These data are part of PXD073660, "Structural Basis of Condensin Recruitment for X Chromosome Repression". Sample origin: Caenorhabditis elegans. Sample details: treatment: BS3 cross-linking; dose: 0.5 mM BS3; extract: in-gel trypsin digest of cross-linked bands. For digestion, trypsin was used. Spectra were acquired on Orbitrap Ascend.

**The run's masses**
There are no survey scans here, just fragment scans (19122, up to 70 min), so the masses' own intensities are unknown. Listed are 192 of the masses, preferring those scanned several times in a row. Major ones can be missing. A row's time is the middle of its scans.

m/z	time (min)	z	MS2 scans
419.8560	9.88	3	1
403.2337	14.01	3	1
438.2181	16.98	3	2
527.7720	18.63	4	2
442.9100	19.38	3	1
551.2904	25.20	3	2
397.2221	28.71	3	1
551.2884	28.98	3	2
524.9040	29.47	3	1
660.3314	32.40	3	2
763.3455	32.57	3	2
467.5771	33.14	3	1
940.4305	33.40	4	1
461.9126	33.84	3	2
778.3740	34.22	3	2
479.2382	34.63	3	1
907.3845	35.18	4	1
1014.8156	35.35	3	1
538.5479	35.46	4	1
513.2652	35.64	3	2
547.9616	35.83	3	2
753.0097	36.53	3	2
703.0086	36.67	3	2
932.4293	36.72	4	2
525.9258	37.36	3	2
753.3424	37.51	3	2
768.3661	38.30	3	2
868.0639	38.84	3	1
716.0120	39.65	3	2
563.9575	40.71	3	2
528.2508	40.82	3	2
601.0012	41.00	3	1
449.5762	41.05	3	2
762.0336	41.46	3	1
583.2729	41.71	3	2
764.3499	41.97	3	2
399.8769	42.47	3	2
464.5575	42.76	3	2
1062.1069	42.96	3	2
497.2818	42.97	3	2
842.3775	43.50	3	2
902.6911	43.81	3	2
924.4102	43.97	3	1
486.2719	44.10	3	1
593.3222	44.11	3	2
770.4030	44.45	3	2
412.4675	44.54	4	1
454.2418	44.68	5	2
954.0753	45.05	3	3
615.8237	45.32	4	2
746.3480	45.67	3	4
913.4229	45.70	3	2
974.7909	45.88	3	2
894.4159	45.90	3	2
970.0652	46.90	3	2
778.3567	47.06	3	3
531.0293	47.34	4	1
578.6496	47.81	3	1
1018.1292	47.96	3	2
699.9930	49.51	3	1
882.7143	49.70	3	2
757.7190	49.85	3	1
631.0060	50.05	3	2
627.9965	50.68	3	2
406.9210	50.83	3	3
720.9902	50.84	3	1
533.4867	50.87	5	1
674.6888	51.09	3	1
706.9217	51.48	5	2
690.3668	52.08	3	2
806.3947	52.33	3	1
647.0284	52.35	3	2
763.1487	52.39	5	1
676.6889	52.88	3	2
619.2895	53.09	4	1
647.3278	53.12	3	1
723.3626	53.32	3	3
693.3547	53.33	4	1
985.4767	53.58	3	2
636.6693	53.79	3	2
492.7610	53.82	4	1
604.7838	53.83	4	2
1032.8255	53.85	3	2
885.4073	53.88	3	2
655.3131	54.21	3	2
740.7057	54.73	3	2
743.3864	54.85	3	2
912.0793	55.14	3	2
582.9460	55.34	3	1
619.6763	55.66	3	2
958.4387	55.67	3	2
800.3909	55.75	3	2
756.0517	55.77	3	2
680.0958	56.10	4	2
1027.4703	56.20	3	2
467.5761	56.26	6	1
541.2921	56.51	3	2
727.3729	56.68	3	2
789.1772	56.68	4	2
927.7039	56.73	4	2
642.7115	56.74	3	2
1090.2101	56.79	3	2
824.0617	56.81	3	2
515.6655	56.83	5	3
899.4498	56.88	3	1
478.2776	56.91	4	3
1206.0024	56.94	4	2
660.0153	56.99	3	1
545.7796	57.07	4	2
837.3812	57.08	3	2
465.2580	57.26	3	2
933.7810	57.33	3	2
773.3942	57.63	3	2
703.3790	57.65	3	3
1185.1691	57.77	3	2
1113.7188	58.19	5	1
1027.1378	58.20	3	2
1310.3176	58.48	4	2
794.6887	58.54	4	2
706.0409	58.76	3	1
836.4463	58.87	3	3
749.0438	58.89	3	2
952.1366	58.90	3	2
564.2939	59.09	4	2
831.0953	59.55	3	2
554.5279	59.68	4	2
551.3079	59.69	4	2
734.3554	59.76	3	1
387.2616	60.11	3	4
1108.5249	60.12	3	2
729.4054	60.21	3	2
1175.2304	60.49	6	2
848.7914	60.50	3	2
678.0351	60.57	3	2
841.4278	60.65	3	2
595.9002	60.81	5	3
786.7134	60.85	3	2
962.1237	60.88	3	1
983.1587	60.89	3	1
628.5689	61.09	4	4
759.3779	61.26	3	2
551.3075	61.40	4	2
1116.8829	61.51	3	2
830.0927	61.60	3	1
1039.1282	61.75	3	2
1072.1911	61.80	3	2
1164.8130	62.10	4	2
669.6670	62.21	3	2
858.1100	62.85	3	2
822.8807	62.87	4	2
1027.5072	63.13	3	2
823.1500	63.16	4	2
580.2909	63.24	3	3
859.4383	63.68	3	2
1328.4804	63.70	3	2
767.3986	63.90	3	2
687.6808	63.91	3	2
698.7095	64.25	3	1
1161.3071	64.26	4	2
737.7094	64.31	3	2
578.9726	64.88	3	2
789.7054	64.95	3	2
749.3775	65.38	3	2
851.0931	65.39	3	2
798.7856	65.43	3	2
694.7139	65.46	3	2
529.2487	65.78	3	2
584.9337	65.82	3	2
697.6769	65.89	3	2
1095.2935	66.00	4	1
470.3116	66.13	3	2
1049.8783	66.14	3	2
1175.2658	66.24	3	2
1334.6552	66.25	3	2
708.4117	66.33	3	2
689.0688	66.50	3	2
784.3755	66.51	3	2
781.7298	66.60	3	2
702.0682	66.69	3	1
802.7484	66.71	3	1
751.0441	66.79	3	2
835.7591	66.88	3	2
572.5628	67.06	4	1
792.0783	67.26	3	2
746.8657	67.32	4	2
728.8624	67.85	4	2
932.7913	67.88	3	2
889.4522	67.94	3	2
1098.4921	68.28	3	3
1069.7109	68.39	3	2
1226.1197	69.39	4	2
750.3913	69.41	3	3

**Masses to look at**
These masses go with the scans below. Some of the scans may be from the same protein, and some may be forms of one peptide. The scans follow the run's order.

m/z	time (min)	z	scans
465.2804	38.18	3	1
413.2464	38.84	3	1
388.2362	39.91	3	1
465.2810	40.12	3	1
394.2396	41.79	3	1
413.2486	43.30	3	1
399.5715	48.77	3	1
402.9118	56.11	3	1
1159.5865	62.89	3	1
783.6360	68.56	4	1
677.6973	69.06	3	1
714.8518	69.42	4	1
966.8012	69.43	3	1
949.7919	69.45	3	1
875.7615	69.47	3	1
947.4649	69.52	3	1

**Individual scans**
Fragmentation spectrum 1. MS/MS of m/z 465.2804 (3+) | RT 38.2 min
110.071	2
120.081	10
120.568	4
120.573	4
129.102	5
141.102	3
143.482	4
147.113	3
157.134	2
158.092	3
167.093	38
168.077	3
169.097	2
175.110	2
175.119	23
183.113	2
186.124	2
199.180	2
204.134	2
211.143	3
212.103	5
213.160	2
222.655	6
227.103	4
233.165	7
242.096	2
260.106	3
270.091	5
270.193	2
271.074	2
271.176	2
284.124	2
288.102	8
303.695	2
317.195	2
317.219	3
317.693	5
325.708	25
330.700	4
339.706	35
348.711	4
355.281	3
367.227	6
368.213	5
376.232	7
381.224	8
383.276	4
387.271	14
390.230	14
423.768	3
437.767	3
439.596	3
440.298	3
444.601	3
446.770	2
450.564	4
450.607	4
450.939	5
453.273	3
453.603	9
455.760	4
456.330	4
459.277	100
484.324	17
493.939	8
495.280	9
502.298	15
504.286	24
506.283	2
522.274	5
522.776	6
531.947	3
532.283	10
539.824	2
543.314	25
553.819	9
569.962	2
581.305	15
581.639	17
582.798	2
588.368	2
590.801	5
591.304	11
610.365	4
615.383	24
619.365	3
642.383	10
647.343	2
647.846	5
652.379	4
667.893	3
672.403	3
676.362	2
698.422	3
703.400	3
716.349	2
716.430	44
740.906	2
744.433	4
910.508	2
Interpretation: RLITH[Carbamidomethyl]TLDVIR
Probability: 0.90
Source protein: Condensin complex subunit capg-1 (capg-1, G5EFJ4)
Peak identities:
| m/z | ion |
|---|---|
| 110.071 | imm H |
| 158.092 | y1-NH3 |
| 175.119 | y1 |
| 213.160 | int VI |
| 270.193 | b2 |
| 271.176 | y2-NH3 |
| 330.700 | b5-H2O²⁺ |
| 339.706 | b5²⁺ |
| 355.281 | a3 |
| 381.224 | b6-H2O²⁺ |
| 383.276 | b3 |
| 387.271 | y3 |
| 390.230 | b6²⁺ |
| 437.767 | b7-H2O²⁺ |
| 446.770 | b7²⁺ |
| 455.760 | y7²⁺ |
| 456.330 | a4 |
| 459.277 | precursor-H2O³⁺ |
| 484.324 | b4 |
| 495.280 | b8-H2O²⁺ |
| 502.298 | y4 |
| 504.286 | b8²⁺ |
| 506.283 | y8²⁺ |
| 553.819 | b9²⁺ |
| 610.365 | b10²⁺ |
| 615.383 | y5 |
| 619.365 | y10²⁺ |
| 698.422 | y6-H2O |
| 716.430 | y6 |
| 910.508 | y7 |

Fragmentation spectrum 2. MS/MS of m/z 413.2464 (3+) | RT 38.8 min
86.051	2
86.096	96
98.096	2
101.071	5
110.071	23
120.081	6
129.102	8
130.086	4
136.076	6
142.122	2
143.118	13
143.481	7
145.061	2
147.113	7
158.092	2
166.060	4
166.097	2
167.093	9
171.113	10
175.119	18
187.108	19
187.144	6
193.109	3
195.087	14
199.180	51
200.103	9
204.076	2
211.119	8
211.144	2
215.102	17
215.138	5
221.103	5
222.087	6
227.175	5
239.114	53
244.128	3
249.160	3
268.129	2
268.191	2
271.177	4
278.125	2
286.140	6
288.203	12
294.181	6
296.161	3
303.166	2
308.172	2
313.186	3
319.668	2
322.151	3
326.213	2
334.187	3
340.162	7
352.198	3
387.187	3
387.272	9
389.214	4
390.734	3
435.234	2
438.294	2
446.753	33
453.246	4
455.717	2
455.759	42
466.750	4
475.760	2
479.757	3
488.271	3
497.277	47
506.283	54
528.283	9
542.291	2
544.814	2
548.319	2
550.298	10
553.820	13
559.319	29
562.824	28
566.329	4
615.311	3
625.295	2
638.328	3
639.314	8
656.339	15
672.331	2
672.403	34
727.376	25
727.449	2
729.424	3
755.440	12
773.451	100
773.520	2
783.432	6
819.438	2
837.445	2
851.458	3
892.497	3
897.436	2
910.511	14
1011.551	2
Relative to scan 1, the neutral mass is about 156.10 Da lighter. Recurring here: that scan's y1, y3, y7, y7²⁺ and y8²⁺. Moved by the same mass: that scan's b3 to 227.175 (b2 here).
Interpretation: LITHTLD[Carbamidomethyl]VIR
Probability: 0.90
Source protein: Condensin complex subunit capg-1 (capg-1, G5EFJ4)
Peak identities:
| m/z | ion |
|---|---|
| 86.096 | imm L/I |
| 110.071 | imm H |
| 158.092 | y1-NH3 |
| 175.119 | y1 |
| 187.144 | int IT-CO |
| 199.180 | a2 |
| 211.119 | int TH-CO |
| 215.138 | int IT |
| 221.103 | int TH-H2O |
| 227.175 | b2 |
| 239.114 | int TH |
| 271.177 | y2-NH3 |
| 286.140 | int LD[Carbamidomethyl] |
| 288.203 | y2 |
| 322.151 | int THT-H2O |
| 334.187 | int ITH-H2O |
| 340.162 | int THT |
| 352.198 | int ITH |
| 387.187 | int TLD[Carbamidomethyl] |
| 387.272 | y3 |
| 446.753 | y7-H2O²⁺ |
| 453.246 | int ITHT |
| 455.759 | y7²⁺ |
| 497.277 | y8-H2O²⁺ |
| 506.283 | y8²⁺ |
| 542.291 | y4-NH3 |
| 548.319 | b5-H2O |
| 553.820 | y9-H2O²⁺ |
| 559.319 | y4 |
| 562.824 | y9²⁺ |
| 566.329 | b5 |
| 672.403 | y5 |
| 755.440 | y6-H2O |
| 773.451 | y6 |
| 851.458 | b7 |
| 892.497 | y7-H2O |
| 910.511 | y7 |
| 1011.551 | y8 |

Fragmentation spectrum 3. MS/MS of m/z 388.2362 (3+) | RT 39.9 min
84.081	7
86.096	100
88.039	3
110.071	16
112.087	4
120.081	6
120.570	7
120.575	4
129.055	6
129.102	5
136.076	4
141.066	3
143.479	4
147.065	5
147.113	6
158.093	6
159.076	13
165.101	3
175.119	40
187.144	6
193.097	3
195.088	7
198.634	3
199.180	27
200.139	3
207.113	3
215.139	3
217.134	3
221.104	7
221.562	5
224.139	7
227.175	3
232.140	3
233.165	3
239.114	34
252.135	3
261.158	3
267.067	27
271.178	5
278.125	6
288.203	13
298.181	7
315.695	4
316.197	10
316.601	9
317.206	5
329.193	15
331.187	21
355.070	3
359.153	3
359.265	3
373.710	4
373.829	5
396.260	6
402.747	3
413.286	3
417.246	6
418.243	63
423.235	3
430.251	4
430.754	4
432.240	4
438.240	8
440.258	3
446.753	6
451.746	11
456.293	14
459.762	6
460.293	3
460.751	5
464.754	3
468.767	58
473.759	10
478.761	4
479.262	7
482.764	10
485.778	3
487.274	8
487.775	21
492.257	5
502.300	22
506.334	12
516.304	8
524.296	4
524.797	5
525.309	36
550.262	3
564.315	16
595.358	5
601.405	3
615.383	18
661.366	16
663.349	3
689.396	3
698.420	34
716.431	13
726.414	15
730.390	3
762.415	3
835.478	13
Against scan 2, the neutral mass is about 75.03 Da lighter. The peaks in common include that scan's b2, y1 and y2. Moved by the same mass, divided by the ion's charge: that scan's y6 to 698.420, y7 to 835.478, y7²⁺ to 418.243, y8²⁺ to 468.767, y9²⁺ to 525.309.
Interpretation: LITHT[Dehydrated]LDVIR
Probability: 0.80
Source protein: Condensin complex subunit capg-1 (capg-1, G5EFJ4), if the peptide is right
Peak identities:
| m/z | ion |
|---|---|
| 86.096 | imm L/I |
| 88.039 | imm D |
| 110.071 | imm H |
| 112.087 | imm R-NH3 |
| 158.093 | y1-NH3 |
| 175.119 | y1 |
| 187.144 | int IT-CO |
| 199.180 | a2 |
| 215.139 | int IT |
| 221.104 | int HT[Dehydrated] |
| 224.139 | b4-H2O²⁺ |
| 227.175 | b2 |
| 239.114 | int TH |
| 271.178 | y2-NH3 |
| 288.203 | y2 |
| 418.243 | y7²⁺ |
| 459.762 | y8-H2O²⁺ |
| 468.767 | y8²⁺ |
| 502.300 | y4 |
| 516.304 | y9-H2O²⁺ |
| 525.309 | y9²⁺ |
| 615.383 | y5 |
| 698.420 | y6 |
| 835.478 | y7 |

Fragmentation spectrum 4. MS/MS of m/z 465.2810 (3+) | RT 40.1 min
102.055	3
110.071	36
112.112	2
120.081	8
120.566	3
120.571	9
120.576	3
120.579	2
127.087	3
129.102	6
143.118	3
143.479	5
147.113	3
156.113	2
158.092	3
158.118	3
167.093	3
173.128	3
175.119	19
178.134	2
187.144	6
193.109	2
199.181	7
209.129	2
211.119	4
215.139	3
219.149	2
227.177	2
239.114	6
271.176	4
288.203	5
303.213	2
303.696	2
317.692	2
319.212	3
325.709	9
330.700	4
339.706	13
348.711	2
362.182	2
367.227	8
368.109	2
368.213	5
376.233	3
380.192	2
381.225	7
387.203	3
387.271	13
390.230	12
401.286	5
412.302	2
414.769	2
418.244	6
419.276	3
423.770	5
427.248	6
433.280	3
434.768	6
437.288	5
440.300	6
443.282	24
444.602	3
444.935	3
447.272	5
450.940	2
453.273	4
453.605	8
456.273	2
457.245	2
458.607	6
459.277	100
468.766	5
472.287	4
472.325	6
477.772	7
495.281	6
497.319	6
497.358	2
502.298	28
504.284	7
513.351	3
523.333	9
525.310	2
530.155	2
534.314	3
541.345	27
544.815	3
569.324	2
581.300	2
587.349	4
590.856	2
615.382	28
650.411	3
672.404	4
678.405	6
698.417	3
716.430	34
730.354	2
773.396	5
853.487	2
The same precursor as scan 1, but 2 min later. A modification may sit on another residue here, which would move the fragments between the two sites. Shared peaks include scan 1's b5²⁺, b6²⁺, b8²⁺, y1, y3, y4, y5 and y6.
Interpretation: [Carbamidomethyl]-RLITHTLDVIR
Probability: 0.80
Source protein: Condensin complex subunit capg-1 (capg-1, G5EFJ4), if the peptide is right
Peak identities:
| m/z | ion |
|---|---|
| 110.071 | imm H |
| 158.092 | y1-NH3 |
| 175.119 | y1 |
| 187.144 | int IT-CO |
| 199.181 | int LI-CO |
| 211.119 | int TH-CO |
| 215.139 | int IT |
| 227.177 | int LI |
| 239.114 | int TH |
| 271.176 | b4²⁺ |
| 288.203 | y2 |
| 330.700 | b5-H2O²⁺ |
| 339.706 | b5²⁺ |
| 381.225 | b6-H2O²⁺ |
| 387.271 | y3 |
| 390.230 | b6²⁺ |
| 412.302 | a3 |
| 418.244 | y7-H2O²⁺ |
| 427.248 | y7²⁺ |
| 440.300 | b3 |
| 459.277 | precursor-H2O³⁺ |
| 468.766 | y8-H2O²⁺ |
| 477.772 | y8²⁺ |
| 495.281 | b8-H2O²⁺ |
| 502.298 | y4 |
| 504.284 | b8²⁺ |
| 513.351 | a4 |
| 523.333 | b4-H2O |
| 525.310 | y9-H2O²⁺ |
| 534.314 | y9²⁺ |
| 541.345 | b4 |
| 544.815 | b9-H2O²⁺ |
| 590.856 | y10²⁺ |
| 615.382 | y5 |
| 650.411 | a5 |
| 678.405 | b5 |
| 698.417 | y6-H2O |
| 716.430 | y6 |
| 853.487 | y7 |

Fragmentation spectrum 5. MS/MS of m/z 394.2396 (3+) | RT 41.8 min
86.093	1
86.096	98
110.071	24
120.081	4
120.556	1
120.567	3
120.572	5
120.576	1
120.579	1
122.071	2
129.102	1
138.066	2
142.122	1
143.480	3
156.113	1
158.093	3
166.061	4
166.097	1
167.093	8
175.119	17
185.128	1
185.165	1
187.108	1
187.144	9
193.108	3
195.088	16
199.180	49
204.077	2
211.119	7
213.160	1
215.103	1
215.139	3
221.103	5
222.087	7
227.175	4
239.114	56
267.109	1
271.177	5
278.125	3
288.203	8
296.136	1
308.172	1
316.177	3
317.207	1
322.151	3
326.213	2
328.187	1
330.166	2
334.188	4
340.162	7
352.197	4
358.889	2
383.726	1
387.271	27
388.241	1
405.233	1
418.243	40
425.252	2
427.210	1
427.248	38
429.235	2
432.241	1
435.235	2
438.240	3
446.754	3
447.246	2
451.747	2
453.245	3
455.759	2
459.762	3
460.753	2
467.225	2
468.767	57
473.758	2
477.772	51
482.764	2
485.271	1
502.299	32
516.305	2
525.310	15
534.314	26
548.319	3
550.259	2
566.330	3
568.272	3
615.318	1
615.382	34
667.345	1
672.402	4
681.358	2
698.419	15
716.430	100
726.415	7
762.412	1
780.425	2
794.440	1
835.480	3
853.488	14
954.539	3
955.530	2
Relative to scan 2, the neutral mass is about 57.02 Da lighter. Recurring here: scan 2's b2, b5, y1, y2 and y3. Shifted by that mass: that scan's b7 to 794.440, y4 to 502.299, y5 to 615.382, y6 to 716.430, y7 to 853.488.
Interpretation: LITHTLDVIR
Probability: 0.99
Source protein: Condensin complex subunit capg-1 (capg-1, G5EFJ4)
Peak identities:
| m/z | ion |
|---|---|
| 86.096 | imm L/I |
| 110.071 | imm H |
| 158.093 | y1-NH3 |
| 175.119 | y1 |
| 185.165 | int VI-CO |
| 187.108 | int DV-CO |
| 187.144 | int IT-CO |
| 199.180 | a2 |
| 211.119 | int TH-CO |
| 213.160 | int VI |
| 215.103 | int DV |
| 215.139 | int IT |
| 221.103 | int TH-H2O |
| 227.175 | b2 |
| 239.114 | int TH |
| 271.177 | y2-NH3 |
| 288.203 | y2 |
| 322.151 | int THT-H2O |
| 328.187 | int LDV |
| 330.166 | int TLD |
| 334.188 | int ITH-H2O |
| 340.162 | int THT |
| 352.197 | int ITH |
| 387.271 | y3 |
| 388.241 | precursor-H2O³⁺ |
| 418.243 | y7-H2O²⁺ |
| 427.248 | y7²⁺ |
| 429.235 | int TLDV |
| 453.245 | int ITHT |
| 467.225 | int HTLD |
| 468.767 | y8-H2O²⁺ |
| 477.772 | y8²⁺ |
| 485.271 | y4-NH3 |
| 502.299 | y4 |
| 525.310 | y9-H2O²⁺ |
| 534.314 | y9²⁺ |
| 548.319 | b5-H2O |
| 566.330 | b5 |
| 615.382 | y5 |
| 698.419 | y6-H2O |
| 716.430 | y6 |
| 794.440 | b7 |
| 835.480 | y7-H2O |
| 853.488 | y7 |
| 954.539 | y8 |

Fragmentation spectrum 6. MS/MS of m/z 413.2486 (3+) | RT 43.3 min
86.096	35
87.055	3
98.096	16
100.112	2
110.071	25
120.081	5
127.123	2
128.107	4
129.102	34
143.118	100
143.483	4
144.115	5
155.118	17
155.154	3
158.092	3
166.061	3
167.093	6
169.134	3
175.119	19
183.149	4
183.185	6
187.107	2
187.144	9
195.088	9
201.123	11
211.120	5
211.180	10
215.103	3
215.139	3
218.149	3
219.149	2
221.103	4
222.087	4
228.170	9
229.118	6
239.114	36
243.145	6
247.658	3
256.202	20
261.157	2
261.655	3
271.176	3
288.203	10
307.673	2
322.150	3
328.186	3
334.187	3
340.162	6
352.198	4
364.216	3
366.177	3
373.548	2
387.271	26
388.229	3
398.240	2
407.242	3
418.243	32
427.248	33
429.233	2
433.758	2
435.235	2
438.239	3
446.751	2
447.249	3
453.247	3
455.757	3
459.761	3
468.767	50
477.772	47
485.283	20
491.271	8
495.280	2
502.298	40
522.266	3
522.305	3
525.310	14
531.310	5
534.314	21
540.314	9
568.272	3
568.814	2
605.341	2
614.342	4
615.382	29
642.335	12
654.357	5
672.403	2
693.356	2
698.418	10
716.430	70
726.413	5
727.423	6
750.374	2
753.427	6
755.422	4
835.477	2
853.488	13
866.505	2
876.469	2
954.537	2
The same precursor as scan 2, but 4 min later. A modification may sit on another residue here, which would move the fragments between the two sites. Recurring here: that scan's y1, y2 and y3.
Interpretation: [Carbamidomethyl]-LITHTLDVIR
Probability: 0.85
Source protein: Condensin complex subunit capg-1 (capg-1, G5EFJ4)
Peak identities:
| m/z | ion |
|---|---|
| 86.096 | imm L/I |
| 110.071 | imm H |
| 143.118 | a1 |
| 158.092 | y1-NH3 |
| 175.119 | y1 |
| 187.107 | int DV-CO |
| 187.144 | int IT-CO |
| 201.123 | int LD-CO |
| 211.120 | int TH-CO |
| 215.103 | int DV |
| 215.139 | int IT |
| 221.103 | int TH-H2O |
| 229.118 | int LD |
| 239.114 | int TH |
| 256.202 | a2 |
| 261.655 | b4²⁺ |
| 271.176 | y2-NH3 |
| 288.203 | y2 |
| 322.150 | int THT-H2O |
| 328.186 | int LDV |
| 334.187 | int ITH-H2O |
| 340.162 | int THT |
| 352.198 | int ITH |
| 387.271 | y3 |
| 407.242 | precursor-H2O³⁺ |
| 418.243 | y7-H2O²⁺ |
| 427.248 | y7²⁺ |
| 429.233 | int TLDV |
| 453.247 | int ITHT |
| 468.767 | y8-H2O²⁺ |
| 477.772 | y8²⁺ |
| 502.298 | y4 |
| 522.305 | b4 |
| 525.310 | y9-H2O²⁺ |
| 534.314 | y9²⁺ |
| 605.341 | b5-H2O |
| 615.382 | y5 |
| 698.418 | y6-H2O |
| 716.430 | y6 |
| 835.477 | y7-H2O |
| 853.488 | y7 |
| 954.537 | y8 |

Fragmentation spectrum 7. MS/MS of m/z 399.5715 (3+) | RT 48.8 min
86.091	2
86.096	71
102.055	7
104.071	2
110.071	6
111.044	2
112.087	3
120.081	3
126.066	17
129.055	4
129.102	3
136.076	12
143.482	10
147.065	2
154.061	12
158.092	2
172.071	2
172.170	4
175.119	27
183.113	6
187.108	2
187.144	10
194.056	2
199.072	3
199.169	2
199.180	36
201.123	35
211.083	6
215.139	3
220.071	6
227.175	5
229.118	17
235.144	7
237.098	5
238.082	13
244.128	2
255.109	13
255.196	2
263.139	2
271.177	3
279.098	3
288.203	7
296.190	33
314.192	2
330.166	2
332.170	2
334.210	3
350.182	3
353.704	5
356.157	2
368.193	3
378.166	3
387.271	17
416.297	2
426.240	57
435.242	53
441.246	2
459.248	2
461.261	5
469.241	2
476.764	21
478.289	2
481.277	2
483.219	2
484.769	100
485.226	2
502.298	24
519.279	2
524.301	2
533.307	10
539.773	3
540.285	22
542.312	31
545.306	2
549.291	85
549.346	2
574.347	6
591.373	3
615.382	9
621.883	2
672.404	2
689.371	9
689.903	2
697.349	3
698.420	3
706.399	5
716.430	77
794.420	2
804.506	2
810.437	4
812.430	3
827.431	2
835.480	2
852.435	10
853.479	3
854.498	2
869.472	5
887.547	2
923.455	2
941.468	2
Relative to scan 5, this peptide measures about 16.00 Da heavier. The peaks in common include scan 5's b2, y1, y2, y3, y4, y5 and y6. Moved by the same mass, divided by the ion's charge: scan 5's b7 to 810.437, y7²⁺ to 435.242, y9²⁺ to 542.312.
Interpretation: LITH[Oxidation]TLDVIR
Probability: 0.75
Source protein: Condensin complex subunit capg-1 (capg-1, G5EFJ4), if the peptide is right
Peak identities:
| m/z | ion |
|---|---|
| 86.096 | imm L/I |
| 110.071 | imm H |
| 112.087 | imm R-NH3 |
| 158.092 | y1-NH3 |
| 175.119 | y1 |
| 187.144 | int IT-CO |
| 199.180 | a2 |
| 201.123 | int LD-CO |
| 215.139 | int IT |
| 227.175 | b2 |
| 229.118 | int LD |
| 237.098 | int TH[Oxidation]-H2O |
| 255.109 | int TH[Oxidation] |
| 271.177 | y2-NH3 |
| 288.203 | y2 |
| 330.166 | int TLD |
| 350.182 | int ITH[Oxidation]-H2O |
| 356.157 | int TH[Oxidation]T |
| 368.193 | int ITH[Oxidation] |
| 387.271 | y3 |
| 426.240 | y7-H2O²⁺ |
| 435.242 | y7²⁺ |
| 469.241 | int ITH[Oxidation]T |
| 476.764 | y8-H2O²⁺ |
| 481.277 | b4 |
| 483.219 | int H[Oxidation]TLD |
| 502.298 | y4 |
| 533.307 | y9-H2O²⁺ |
| 542.312 | y9²⁺ |
| 615.382 | y5 |
| 698.420 | y6-H2O |
| 716.430 | y6 |
| 810.437 | b7 |

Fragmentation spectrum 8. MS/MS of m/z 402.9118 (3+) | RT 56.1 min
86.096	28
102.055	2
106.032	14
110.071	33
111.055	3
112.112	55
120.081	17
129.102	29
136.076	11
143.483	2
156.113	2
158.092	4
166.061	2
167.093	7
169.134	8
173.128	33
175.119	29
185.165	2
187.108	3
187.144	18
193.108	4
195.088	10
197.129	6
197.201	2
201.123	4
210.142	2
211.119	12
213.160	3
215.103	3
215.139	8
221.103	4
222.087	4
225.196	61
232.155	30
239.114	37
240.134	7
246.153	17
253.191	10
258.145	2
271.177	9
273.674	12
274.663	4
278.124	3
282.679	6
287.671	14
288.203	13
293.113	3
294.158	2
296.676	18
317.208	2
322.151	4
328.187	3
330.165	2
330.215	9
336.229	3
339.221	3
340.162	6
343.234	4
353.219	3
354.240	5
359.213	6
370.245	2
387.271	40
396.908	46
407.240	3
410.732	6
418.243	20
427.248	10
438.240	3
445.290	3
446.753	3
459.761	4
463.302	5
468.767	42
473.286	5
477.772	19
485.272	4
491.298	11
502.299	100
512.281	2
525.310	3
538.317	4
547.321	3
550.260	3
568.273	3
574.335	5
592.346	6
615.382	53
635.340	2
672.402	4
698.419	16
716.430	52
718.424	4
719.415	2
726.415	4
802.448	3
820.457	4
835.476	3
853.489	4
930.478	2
Relative to scan 5, the neutral mass is about 26.02 Da heavier. Recurring here: that scan's y2, y3, y4, y5, y6, y7, y7²⁺ and y8²⁺. Shifted by that mass: scan 5's b2 to 253.191, b5 to 592.346, b7 to 820.457.
Interpretation: [Delta:H(2)C(2)]-LITHTLDVIR
Probability: 0.80
Source protein: Condensin complex subunit capg-1 (capg-1, G5EFJ4), if the peptide is right
Peak identities:
| m/z | ion |
|---|---|
| 86.096 | imm L/I |
| 110.071 | imm H |
| 112.112 | a1 |
| 158.092 | y1-NH3 |
| 175.119 | y1 |
| 185.165 | int VI-CO |
| 187.108 | int DV-CO |
| 187.144 | int IT-CO |
| 197.129 | int IT-H2O |
| 211.119 | int TH-CO |
| 213.160 | int VI |
| 215.103 | int DV |
| 215.139 | int IT |
| 221.103 | int TH-H2O |
| 225.196 | a2 |
| 239.114 | int TH |
| 246.153 | b4²⁺ |
| 253.191 | b2 |
| 271.177 | y2-NH3 |
| 287.671 | b5-H2O²⁺ |
| 288.203 | y2 |
| 296.676 | b5²⁺ |
| 322.151 | int THT-H2O |
| 328.187 | int LDV |
| 330.165 | int TLD |
| 336.229 | b3-H2O |
| 340.162 | int THT |
| 353.219 | b6²⁺ |
| 354.240 | b3 |
| 370.245 | y3-NH3 |
| 387.271 | y3 |
| 396.908 | precursor-H2O³⁺ |
| 410.732 | b7²⁺ |
| 418.243 | y7-H2O²⁺ |
| 427.248 | y7²⁺ |
| 463.302 | a4 |
| 468.767 | y8-H2O²⁺ |
| 473.286 | b4-H2O |
| 477.772 | y8²⁺ |
| 485.272 | y4-NH3 |
| 491.298 | b4 |
| 502.299 | y4 |
| 525.310 | y9-H2O²⁺ |
| 574.335 | b5-H2O |
| 592.346 | b5 |
| 615.382 | y5 |
| 698.419 | y6-H2O |
| 716.430 | y6 |
| 802.448 | b7-H2O |
| 820.457 | b7 |
| 835.476 | y7-H2O |
| 853.489 | y7 |

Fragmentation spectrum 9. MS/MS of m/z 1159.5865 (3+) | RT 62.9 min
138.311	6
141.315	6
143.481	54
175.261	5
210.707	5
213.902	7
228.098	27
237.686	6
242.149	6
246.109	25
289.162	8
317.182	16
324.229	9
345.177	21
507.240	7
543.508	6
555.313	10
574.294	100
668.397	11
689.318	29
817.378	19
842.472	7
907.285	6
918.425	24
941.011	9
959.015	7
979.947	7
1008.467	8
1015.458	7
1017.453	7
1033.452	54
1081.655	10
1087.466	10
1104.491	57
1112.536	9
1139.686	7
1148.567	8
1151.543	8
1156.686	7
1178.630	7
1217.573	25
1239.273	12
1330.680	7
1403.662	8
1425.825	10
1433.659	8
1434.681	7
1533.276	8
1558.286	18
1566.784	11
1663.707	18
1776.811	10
Interpretation: MKSSAVPIITKSTVGSILDDSELADTQDPSTNR
Probability: 0.90
Source protein: Condensin complex subunit capg-1 (capg-1, G5EFJ4)
Peak identities:
| m/z | ion |
|---|---|
| 228.098 | int SSA-H2O |
| 246.109 | int SSA |
| 289.162 | y2 |
| 317.182 | int TKS |
| 324.229 | int PII |
| 345.177 | int SSAV |
| 574.294 | y5 |
| 689.318 | y6 |
| 817.378 | y7 |
| 842.472 | b17-NH3²⁺ |
| 918.425 | y8 |
| 979.947 | y18-H2O²⁺ |
| 1008.467 | y19-H2O²⁺ |
| 1017.453 | y19²⁺ |
| 1033.452 | y9 |
| 1087.466 | y10-NH3 |
| 1104.491 | y10 |
| 1156.686 | b11 |
| 1178.630 | b23-NH3²⁺ |
| 1217.573 | y11 |
| 1330.680 | b26²⁺ |
| 1425.825 | b14-H2O |
| 1433.659 | y13 |
| 1663.707 | y15 |

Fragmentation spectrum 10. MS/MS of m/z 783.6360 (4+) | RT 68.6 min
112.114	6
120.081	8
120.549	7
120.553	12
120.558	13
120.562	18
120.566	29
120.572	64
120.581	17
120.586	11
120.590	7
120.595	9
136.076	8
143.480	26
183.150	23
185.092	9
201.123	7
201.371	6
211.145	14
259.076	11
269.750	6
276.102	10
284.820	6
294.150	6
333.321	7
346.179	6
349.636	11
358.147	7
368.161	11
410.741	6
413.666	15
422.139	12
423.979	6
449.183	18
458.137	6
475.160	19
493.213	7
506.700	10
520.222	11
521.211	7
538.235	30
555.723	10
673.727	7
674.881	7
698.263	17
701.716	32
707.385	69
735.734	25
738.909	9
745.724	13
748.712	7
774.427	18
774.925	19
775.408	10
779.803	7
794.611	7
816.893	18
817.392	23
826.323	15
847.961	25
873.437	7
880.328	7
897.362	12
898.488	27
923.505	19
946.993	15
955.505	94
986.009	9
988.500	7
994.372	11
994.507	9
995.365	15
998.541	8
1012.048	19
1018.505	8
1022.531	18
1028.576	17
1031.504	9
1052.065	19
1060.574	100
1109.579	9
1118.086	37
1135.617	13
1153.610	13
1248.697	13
Interpretation: QM[Oxidation]YVC[Carbamidomethyl]QADPINTFAEVLISDLREKM[Oxidation]K
Probability: 0.99
Source protein: Condensin complex subunit capg-1 (capg-1, G5EFJ4)
Peak identities:
| m/z | ion |
|---|---|
| 120.081 | imm F |
| 136.076 | imm Y |
| 183.150 | int PI-CO |
| 201.123 | int IS |
| 211.145 | int PI |
| 259.076 | b2-NH3 |
| 276.102 | b2 |
| 294.150 | y2 |
| 410.741 | y6²⁺ |
| 422.139 | b3-NH3 |
| 475.160 | int C[Carbamidomethyl]QAD |
| 520.222 | b4-H2O |
| 521.211 | b4-NH3 |
| 538.235 | b4 |
| 698.263 | b5 |
| 707.385 | y5 |
| 738.909 | y12²⁺ |
| 745.724 | y19³⁺ |
| 774.427 | y13²⁺ |
| 774.925 | y13²⁺ 13C |
| 826.323 | b6 |
| 847.961 | y14²⁺ |
| 880.328 | b7-NH3 |
| 897.362 | b7 |
| 898.488 | y15²⁺ |
| 923.505 | y16-CH4SO²⁺ |
| 946.993 | y16-NH3²⁺ |
| 955.505 | y16²⁺ |
| 994.372 | b8-H2O |
| 995.365 | b8-NH3 |
| 1012.048 | y17²⁺ |
| 1022.531 | y8 |
| 1028.576 | y18-CH4SO²⁺ |
| 1052.065 | y18-NH3²⁺ |
| 1060.574 | y18²⁺ |
| 1109.579 | y19-NH3²⁺ |
| 1118.086 | y19²⁺ |
| 1135.617 | y9 |
| 1153.610 | y20²⁺ |
| 1248.697 | y10 |

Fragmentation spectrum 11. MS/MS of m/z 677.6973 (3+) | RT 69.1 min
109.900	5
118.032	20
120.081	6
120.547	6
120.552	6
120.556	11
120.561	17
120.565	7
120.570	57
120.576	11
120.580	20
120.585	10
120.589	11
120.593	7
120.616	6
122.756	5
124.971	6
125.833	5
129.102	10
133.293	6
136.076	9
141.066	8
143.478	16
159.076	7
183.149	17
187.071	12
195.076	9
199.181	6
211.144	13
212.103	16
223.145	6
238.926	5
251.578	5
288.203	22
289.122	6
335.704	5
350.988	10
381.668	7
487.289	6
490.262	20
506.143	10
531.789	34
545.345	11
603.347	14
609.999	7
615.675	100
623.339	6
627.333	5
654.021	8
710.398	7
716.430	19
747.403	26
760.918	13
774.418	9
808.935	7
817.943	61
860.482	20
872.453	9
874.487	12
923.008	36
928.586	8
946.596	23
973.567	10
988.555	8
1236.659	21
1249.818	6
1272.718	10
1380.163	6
Interpretation: ADPINTFAEVLISDLREK
Probability: 0.99
Source protein: Condensin complex subunit capg-1 (capg-1, G5EFJ4)
Peak identities:
| m/z | ion |
|---|---|
| 120.081 | imm F |
| 129.102 | y1-H2O |
| 159.076 | a2 |
| 187.071 | b2 |
| 487.289 | y8²⁺ |
| 545.345 | y4 |
| 615.675 | y16³⁺ |
| 654.021 | y17³⁺ |
| 710.398 | y12²⁺ |
| 747.403 | y6 |
| 760.918 | y13²⁺ |
| 808.935 | y14-H2O²⁺ |
| 817.943 | y14²⁺ |
| 860.482 | y7 |
| 874.487 | y15²⁺ |
| 923.008 | y16²⁺ |
| 973.567 | y8 |
| 1272.718 | y11 |

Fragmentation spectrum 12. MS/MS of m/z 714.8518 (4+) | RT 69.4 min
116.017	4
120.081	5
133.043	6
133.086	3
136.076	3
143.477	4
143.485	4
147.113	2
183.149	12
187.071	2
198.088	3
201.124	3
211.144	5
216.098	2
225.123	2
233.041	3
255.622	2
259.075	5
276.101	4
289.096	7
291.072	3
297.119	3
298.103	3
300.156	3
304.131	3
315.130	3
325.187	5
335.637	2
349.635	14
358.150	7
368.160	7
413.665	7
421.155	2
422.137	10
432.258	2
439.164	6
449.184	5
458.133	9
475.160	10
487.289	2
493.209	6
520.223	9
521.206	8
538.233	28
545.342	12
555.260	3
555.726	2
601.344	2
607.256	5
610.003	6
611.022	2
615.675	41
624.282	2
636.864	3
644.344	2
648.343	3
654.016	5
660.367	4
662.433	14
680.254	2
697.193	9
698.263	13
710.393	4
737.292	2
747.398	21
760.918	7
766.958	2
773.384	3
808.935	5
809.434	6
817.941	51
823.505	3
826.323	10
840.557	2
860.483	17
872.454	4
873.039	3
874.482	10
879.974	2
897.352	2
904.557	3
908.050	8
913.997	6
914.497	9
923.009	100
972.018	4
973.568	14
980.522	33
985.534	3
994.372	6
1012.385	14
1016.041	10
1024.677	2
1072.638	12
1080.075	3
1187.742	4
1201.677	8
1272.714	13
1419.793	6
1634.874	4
Against scan 10, the neutral mass is about 275.14 Da lighter. The peaks in common include scan 10's b2, b4, b5, b6 and b7. Shifted by that mass, divided by the ion's charge: that scan's y5 to 432.258 (y3 here), y8 to 747.398 (y6 here), y9 to 860.483 (y7 here), y10 to 973.568 (y8 here), y12²⁺ to 601.344 (y10²⁺ here).
Interpretation: QM[Oxidation]YVC[Carbamidomethyl]QADPINTFAEVLISDLREK
Probability: 0.99
Source protein: Condensin complex subunit capg-1 (capg-1, G5EFJ4)
Peak identities:
| m/z | ion |
|---|---|
| 120.081 | imm F |
| 133.043 | imm C(cam) |
| 136.076 | imm Y |
| 147.113 | y1 |
| 183.149 | int PI-CO |
| 187.071 | int AD |
| 198.088 | int NT-H2O |
| 201.124 | int IS |
| 211.144 | int PI |
| 216.098 | int NT |
| 259.075 | b2-NH3 |
| 276.101 | b2 |
| 289.096 | int C[Carbamidomethyl]Q |
| 300.156 | int AEV |
| 315.130 | int QAD |
| 325.187 | int PIN |
| 421.155 | b3-H2O |
| 422.137 | b3-NH3 |
| 432.258 | y3 |
| 439.164 | b3 |
| 475.160 | int C[Carbamidomethyl]QAD |
| 487.289 | y8²⁺ |
| 520.223 | b4-H2O |
| 521.206 | b4-NH3 |
| 538.233 | b4 |
| 545.342 | y4 |
| 601.344 | y10²⁺ |
| 615.675 | y16³⁺ |
| 636.864 | y11²⁺ |
| 644.344 | int PINTFA |
| 654.016 | y17³⁺ |
| 660.367 | y5 |
| 680.254 | b5-H2O |
| 698.263 | b5 |
| 710.393 | y12²⁺ |
| 747.398 | y6 |
| 760.918 | y13²⁺ |
| 808.935 | y14-H2O²⁺ |
| 809.434 | y14-NH3²⁺ |
| 817.941 | y14²⁺ |
| 826.323 | b6 |
| 860.483 | y7 |
| 874.482 | y15²⁺ |
| 897.352 | b7 |
| 913.997 | y16-H2O²⁺ |
| 914.497 | y16-NH3²⁺ |
| 923.009 | y16²⁺ |
| 972.018 | y17-NH3²⁺ |
| 973.568 | y8 |
| 980.522 | y17²⁺ |
| 994.372 | b8-H2O |
| 1012.385 | b8 |
| 1016.041 | y18²⁺ |
| 1072.638 | y9 |
| 1080.075 | y19²⁺ |
| 1201.677 | y10 |
| 1272.714 | y11 |
| 1419.793 | y12 |
| 1634.874 | y14 |

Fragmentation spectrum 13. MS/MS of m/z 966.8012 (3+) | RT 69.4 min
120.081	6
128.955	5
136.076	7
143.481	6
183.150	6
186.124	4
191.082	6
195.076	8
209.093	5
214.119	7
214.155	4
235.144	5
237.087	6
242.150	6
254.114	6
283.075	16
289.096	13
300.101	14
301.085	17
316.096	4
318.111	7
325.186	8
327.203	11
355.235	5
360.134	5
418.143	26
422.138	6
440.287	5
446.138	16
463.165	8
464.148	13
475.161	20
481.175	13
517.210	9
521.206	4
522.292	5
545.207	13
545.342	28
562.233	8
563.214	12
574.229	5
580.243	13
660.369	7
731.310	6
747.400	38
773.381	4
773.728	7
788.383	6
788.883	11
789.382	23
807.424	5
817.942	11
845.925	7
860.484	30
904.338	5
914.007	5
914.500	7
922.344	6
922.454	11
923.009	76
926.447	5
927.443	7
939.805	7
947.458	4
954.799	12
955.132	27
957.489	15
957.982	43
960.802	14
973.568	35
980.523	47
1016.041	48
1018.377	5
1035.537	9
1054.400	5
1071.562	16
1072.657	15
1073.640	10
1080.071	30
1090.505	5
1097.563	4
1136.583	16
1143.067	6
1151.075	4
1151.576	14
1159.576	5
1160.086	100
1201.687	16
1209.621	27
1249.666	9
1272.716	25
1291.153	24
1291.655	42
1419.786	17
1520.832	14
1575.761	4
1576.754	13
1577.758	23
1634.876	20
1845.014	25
Interpretation: [Acetyl]-QM[Oxidation]YVC[Carbamidomethyl]QADPINTFAEVLISDLREK
Probability: 0.30
Source protein: Condensin complex subunit capg-1 (capg-1, G5EFJ4), if the peptide is right
Peak identities:
| m/z | ion |
|---|---|
| 120.081 | imm F |
| 136.076 | imm Y |
| 254.114 | b2-CH4SO |
| 289.096 | int C[Carbamidomethyl]Q |
| 300.101 | b2-H2O |
| 301.085 | b2-NH3 |
| 318.111 | b2 |
| 325.186 | int PIN |
| 360.134 | int C[Carbamidomethyl]QA |
| 463.165 | b3-H2O |
| 464.148 | b3-NH3 |
| 475.161 | int C[Carbamidomethyl]QAD |
| 481.175 | b3 |
| 545.342 | y4 |
| 562.233 | b4-H2O |
| 563.214 | b4-NH3 |
| 580.243 | b4 |
| 660.369 | y5 |
| 747.400 | y6 |
| 817.942 | y14²⁺ |
| 860.484 | y7 |
| 914.007 | y16-H2O²⁺ |
| 914.500 | y16-NH3²⁺ |
| 922.344 | b7-NH3 |
| 923.009 | y16²⁺ |
| 960.802 | precursor-H2O³⁺ |
| 973.568 | y8 |
| 980.523 | y17²⁺ |
| 1016.041 | y18²⁺ |
| 1054.400 | b8 |
| 1071.562 | y19-NH3²⁺ |
| 1080.071 | y19²⁺ |
| 1151.075 | y20-H2O²⁺ |
| 1151.576 | y20-NH3²⁺ |
| 1160.086 | y20²⁺ |
| 1201.687 | y10 |
| 1209.621 | y21²⁺ |
| 1272.716 | y11 |
| 1291.153 | y22²⁺ |
| 1291.655 | y22²⁺ 13C |
| 1419.786 | y12 |
| 1520.832 | y13 |
| 1634.876 | y14 |
| 1845.014 | y16 |

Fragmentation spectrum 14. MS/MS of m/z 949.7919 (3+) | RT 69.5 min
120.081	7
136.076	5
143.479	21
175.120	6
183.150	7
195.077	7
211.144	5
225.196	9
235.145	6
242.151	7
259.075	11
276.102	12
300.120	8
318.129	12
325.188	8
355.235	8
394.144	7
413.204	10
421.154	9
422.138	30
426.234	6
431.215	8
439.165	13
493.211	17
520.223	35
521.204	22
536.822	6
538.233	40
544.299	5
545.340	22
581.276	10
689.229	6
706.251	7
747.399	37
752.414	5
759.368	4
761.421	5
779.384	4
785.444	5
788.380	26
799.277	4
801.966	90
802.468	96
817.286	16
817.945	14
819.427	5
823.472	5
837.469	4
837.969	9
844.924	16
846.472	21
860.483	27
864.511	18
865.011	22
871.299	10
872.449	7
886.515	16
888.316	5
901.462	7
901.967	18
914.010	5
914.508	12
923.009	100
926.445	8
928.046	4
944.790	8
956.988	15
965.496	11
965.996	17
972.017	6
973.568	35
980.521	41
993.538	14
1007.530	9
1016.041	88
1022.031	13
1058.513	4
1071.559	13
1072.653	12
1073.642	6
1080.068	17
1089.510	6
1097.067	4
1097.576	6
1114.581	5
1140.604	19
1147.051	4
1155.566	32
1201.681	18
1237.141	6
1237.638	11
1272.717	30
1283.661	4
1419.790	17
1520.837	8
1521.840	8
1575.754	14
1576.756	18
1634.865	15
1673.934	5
Against scan 12, the neutral mass is about 9.02 Da lighter. Recurring here: scan 12's y11, y12, y14, y14²⁺, y16²⁺, y17²⁺, y18²⁺ and y19²⁺. Shifted by that mass: that scan's b5 to 689.229, b6 to 817.286, b7 to 888.316.
Interpretation: QM[Oxidation]YVC[Trioxidation]QADPINTFAEVLISDLREK
Probability: 0.90
Source protein: Condensin complex subunit capg-1 (capg-1, G5EFJ4)
Peak identities:
| m/z | ion |
|---|---|
| 120.081 | imm F |
| 136.076 | imm Y |
| 183.150 | int PI-CO |
| 211.144 | int PI |
| 259.075 | b2-NH3 |
| 276.102 | b2 |
| 325.188 | int PIN |
| 421.154 | b3-H2O |
| 422.138 | b3-NH3 |
| 426.234 | int PINT |
| 439.165 | b3 |
| 520.223 | b4-H2O |
| 521.204 | b4-NH3 |
| 536.822 | y9²⁺ |
| 538.233 | b4 |
| 545.340 | y4 |
| 689.229 | b5 |
| 747.399 | y6 |
| 799.277 | b6-H2O |
| 817.286 | b6 |
| 817.945 | y14²⁺ |
| 860.483 | y7 |
| 871.299 | b7-NH3 |
| 888.316 | b7 |
| 914.010 | y16-H2O²⁺ |
| 923.009 | y16²⁺ |
| 972.017 | y17-NH3²⁺ |
| 973.568 | y8 |
| 980.521 | y17²⁺ |
| 1007.530 | y18-NH3²⁺ |
| 1016.041 | y18²⁺ |
| 1071.559 | y19-NH3²⁺ |
| 1080.068 | y19²⁺ |
| 1147.051 | y20-NH3²⁺ |
| 1155.566 | y20²⁺ |
| 1201.681 | y10 |
| 1272.717 | y11 |
| 1419.790 | y12 |
| 1520.837 | y13 |
| 1521.840 | y13 13C |
| 1634.865 | y14 |

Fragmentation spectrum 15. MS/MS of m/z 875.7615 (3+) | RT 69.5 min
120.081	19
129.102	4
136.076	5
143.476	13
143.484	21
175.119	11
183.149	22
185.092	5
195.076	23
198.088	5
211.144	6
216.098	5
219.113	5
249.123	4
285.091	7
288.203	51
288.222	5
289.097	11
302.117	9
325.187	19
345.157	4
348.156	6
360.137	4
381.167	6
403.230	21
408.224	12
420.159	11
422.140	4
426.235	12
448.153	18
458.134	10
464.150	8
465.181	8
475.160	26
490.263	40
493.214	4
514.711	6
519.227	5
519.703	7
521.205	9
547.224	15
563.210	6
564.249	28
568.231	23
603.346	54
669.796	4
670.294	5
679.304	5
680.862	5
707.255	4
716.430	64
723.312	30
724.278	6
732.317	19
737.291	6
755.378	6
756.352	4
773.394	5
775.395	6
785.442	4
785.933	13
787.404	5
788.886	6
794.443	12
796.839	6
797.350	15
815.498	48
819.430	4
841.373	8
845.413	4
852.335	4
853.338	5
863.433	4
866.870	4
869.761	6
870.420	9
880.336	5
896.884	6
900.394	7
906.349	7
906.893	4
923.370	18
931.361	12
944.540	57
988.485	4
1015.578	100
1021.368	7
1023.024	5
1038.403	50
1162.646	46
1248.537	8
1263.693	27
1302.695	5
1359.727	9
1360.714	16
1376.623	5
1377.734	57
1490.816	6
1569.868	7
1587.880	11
Interpretation: [Delta:H(2)C(2)]-QM[Oxidation]YVC[Carbamidomethyl]QADPINTFAEVLISDLR
Probability: 0.55
Source protein: Condensin complex subunit capg-1 (capg-1, G5EFJ4), if the peptide is right
Peak identities:
| m/z | ion |
|---|---|
| 120.081 | imm F |
| 136.076 | imm Y |
| 175.119 | y1 |
| 183.149 | int PI-CO |
| 198.088 | int NT-H2O |
| 211.144 | int PI |
| 216.098 | int NT |
| 219.113 | int FA |
| 249.123 | int TF |
| 285.091 | b2-NH3 |
| 288.203 | y2 |
| 289.097 | int C[Carbamidomethyl]Q |
| 302.117 | b2 |
| 325.187 | int PIN |
| 348.156 | int FAE |
| 403.230 | y3 |
| 426.235 | int PINT |
| 448.153 | b3-NH3 |
| 465.181 | b3 |
| 475.160 | int C[Carbamidomethyl]QAD |
| 490.263 | y4 |
| 547.224 | b4-NH3 |
| 564.249 | b4 |
| 603.346 | y5 |
| 680.862 | y12-NH3²⁺ |
| 707.255 | b5-NH3 |
| 716.430 | y6 |
| 724.278 | b5 |
| 775.395 | y20³⁺ |
| 785.442 | y14-H2O²⁺ |
| 785.933 | y14-NH3²⁺ |
| 794.443 | y14²⁺ |
| 815.498 | y7 |
| 852.335 | b6 |
| 853.338 | b6 13C |
| 869.761 | precursor-H2O³⁺ |
| 906.349 | b7-NH3 |
| 923.370 | b7 |
| 944.540 | y8 |
| 1015.578 | y9 |
| 1021.368 | b8-NH3 |
| 1038.403 | b8 |
| 1162.646 | y10 |
| 1248.537 | b10 |
| 1263.693 | y11 |
| 1359.727 | y12-H2O |
| 1360.714 | y12-NH3 |
| 1377.734 | y12 |
| 1490.816 | y13 |
| 1569.868 | y14-H2O |
| 1587.880 | y14 |

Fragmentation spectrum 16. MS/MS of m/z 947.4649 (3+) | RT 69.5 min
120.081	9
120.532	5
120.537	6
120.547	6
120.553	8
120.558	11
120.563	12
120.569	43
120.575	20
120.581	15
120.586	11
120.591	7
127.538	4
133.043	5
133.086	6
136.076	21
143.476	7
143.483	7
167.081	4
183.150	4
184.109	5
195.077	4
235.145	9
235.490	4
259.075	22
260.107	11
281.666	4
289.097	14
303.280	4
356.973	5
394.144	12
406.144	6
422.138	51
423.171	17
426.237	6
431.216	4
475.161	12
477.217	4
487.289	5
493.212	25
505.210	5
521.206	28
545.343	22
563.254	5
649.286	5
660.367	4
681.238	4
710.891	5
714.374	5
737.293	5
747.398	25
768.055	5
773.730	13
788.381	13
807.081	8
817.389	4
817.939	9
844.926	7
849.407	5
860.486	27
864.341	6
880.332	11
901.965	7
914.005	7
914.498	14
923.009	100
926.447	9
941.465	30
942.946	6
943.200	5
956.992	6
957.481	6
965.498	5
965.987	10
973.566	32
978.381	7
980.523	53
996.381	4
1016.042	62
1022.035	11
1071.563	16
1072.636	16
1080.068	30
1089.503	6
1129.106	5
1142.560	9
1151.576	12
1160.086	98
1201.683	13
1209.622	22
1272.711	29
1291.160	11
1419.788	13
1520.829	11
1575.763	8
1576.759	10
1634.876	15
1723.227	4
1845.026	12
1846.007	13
Against scan 12, this peptide measures about 16.01 Da lighter. The peaks in common include that scan's y11, y12, y14, y14²⁺, y16²⁺, y17²⁺, y18²⁺ and y19²⁺. Moved by the same mass: scan 12's b8 to 996.381.
Interpretation: QMYVC[Carbamidomethyl]QADPINTFAEVLISDLREK
Probability: 0.90
Source protein: Condensin complex subunit capg-1 (capg-1, G5EFJ4)
Peak identities:
| m/z | ion |
|---|---|
| 120.081 | imm F |
| 133.043 | imm C(cam) |
| 136.076 | imm Y |
| 260.107 | b2 |
| 289.097 | int C[Carbamidomethyl]Q |
| 406.144 | b3-NH3 |
| 423.171 | b3 |
| 426.237 | int PINT |
| 475.161 | int C[Carbamidomethyl]QAD |
| 487.289 | y8²⁺ |
| 505.210 | b4-NH3 |
| 545.343 | y4 |
| 660.367 | y5 |
| 747.398 | y6 |
| 817.939 | y14²⁺ |
| 860.486 | y7 |
| 864.341 | b7-NH3 |
| 914.005 | y16-H2O²⁺ |
| 914.498 | y16-NH3²⁺ |
| 923.009 | y16²⁺ |
| 941.465 | precursor-H2O³⁺ |
| 973.566 | y8 |
| 978.381 | b8-H2O |
| 980.523 | y17²⁺ |
| 996.381 | b8 |
| 1016.042 | y18²⁺ |
| 1071.563 | y19-NH3²⁺ |
| 1072.636 | y9 |
| 1080.068 | y19²⁺ |
| 1151.576 | y20-NH3²⁺ |
| 1160.086 | y20²⁺ |
| 1201.683 | y10 |
| 1209.622 | y21²⁺ |
| 1272.711 | y11 |
| 1291.160 | y22²⁺ |
| 1419.788 | y12 |
| 1520.829 | y13 |
| 1634.876 | y14 |
| 1845.026 | y16 |

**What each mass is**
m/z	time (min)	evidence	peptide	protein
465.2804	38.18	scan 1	RLITH[Carbamidomethyl]TLDVIR	capg-1
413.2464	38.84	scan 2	LITHTLD[Carbamidomethyl]VIR	capg-1
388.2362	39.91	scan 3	LITHT[Dehydrated]LDVIR (uncertain)	capg-1, if the peptide is right
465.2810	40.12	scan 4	[Carbamidomethyl]-RLITHTLDVIR (uncertain)	capg-1, if the peptide is right
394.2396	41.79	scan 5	LITHTLDVIR	capg-1
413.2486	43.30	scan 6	[Carbamidomethyl]-LITHTLDVIR	capg-1
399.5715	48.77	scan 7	LITH[Oxidation]TLDVIR (uncertain)	capg-1, if the peptide is right
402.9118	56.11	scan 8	[Delta:H(2)C(2)]-LITHTLDVIR (uncertain)	capg-1, if the peptide is right
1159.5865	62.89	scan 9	MKSSAVPIITKSTVGSILDDSELADTQDPSTNR	capg-1
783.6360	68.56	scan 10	QM[Oxidation]YVC[Carbamidomethyl]QADPINTFAEVLISDLREKM[Oxidation]K	capg-1
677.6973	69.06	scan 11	ADPINTFAEVLISDLREK	capg-1
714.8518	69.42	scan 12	QM[Oxidation]YVC[Carbamidomethyl]QADPINTFAEVLISDLREK	capg-1
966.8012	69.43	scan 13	[Acetyl]-QM[Oxidation]YVC[Carbamidomethyl]QADPINTFAEVLISDLREK (only a guess)	capg-1, if the peptide is right
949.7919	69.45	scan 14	QM[Oxidation]YVC[Trioxidation]QADPINTFAEVLISDLREK	capg-1
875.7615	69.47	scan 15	[Delta:H(2)C(2)]-QM[Oxidation]YVC[Carbamidomethyl]QADPINTFAEVLISDLR (uncertain)	capg-1, if the peptide is right
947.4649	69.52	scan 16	QMYVC[Carbamidomethyl]QADPINTFAEVLISDLREK	capg-1

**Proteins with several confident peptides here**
- Scans 1, 2, 5, 6, 9, 10, 11, 12, 14 and 16: 6 peptides of Condensin complex subunit capg-1 (capg-1, G5EFJ4). These scans cover residues 433-500 of its 1153 residues. Scans 3, 4, 7, 8, 13 and 15 may belong here too.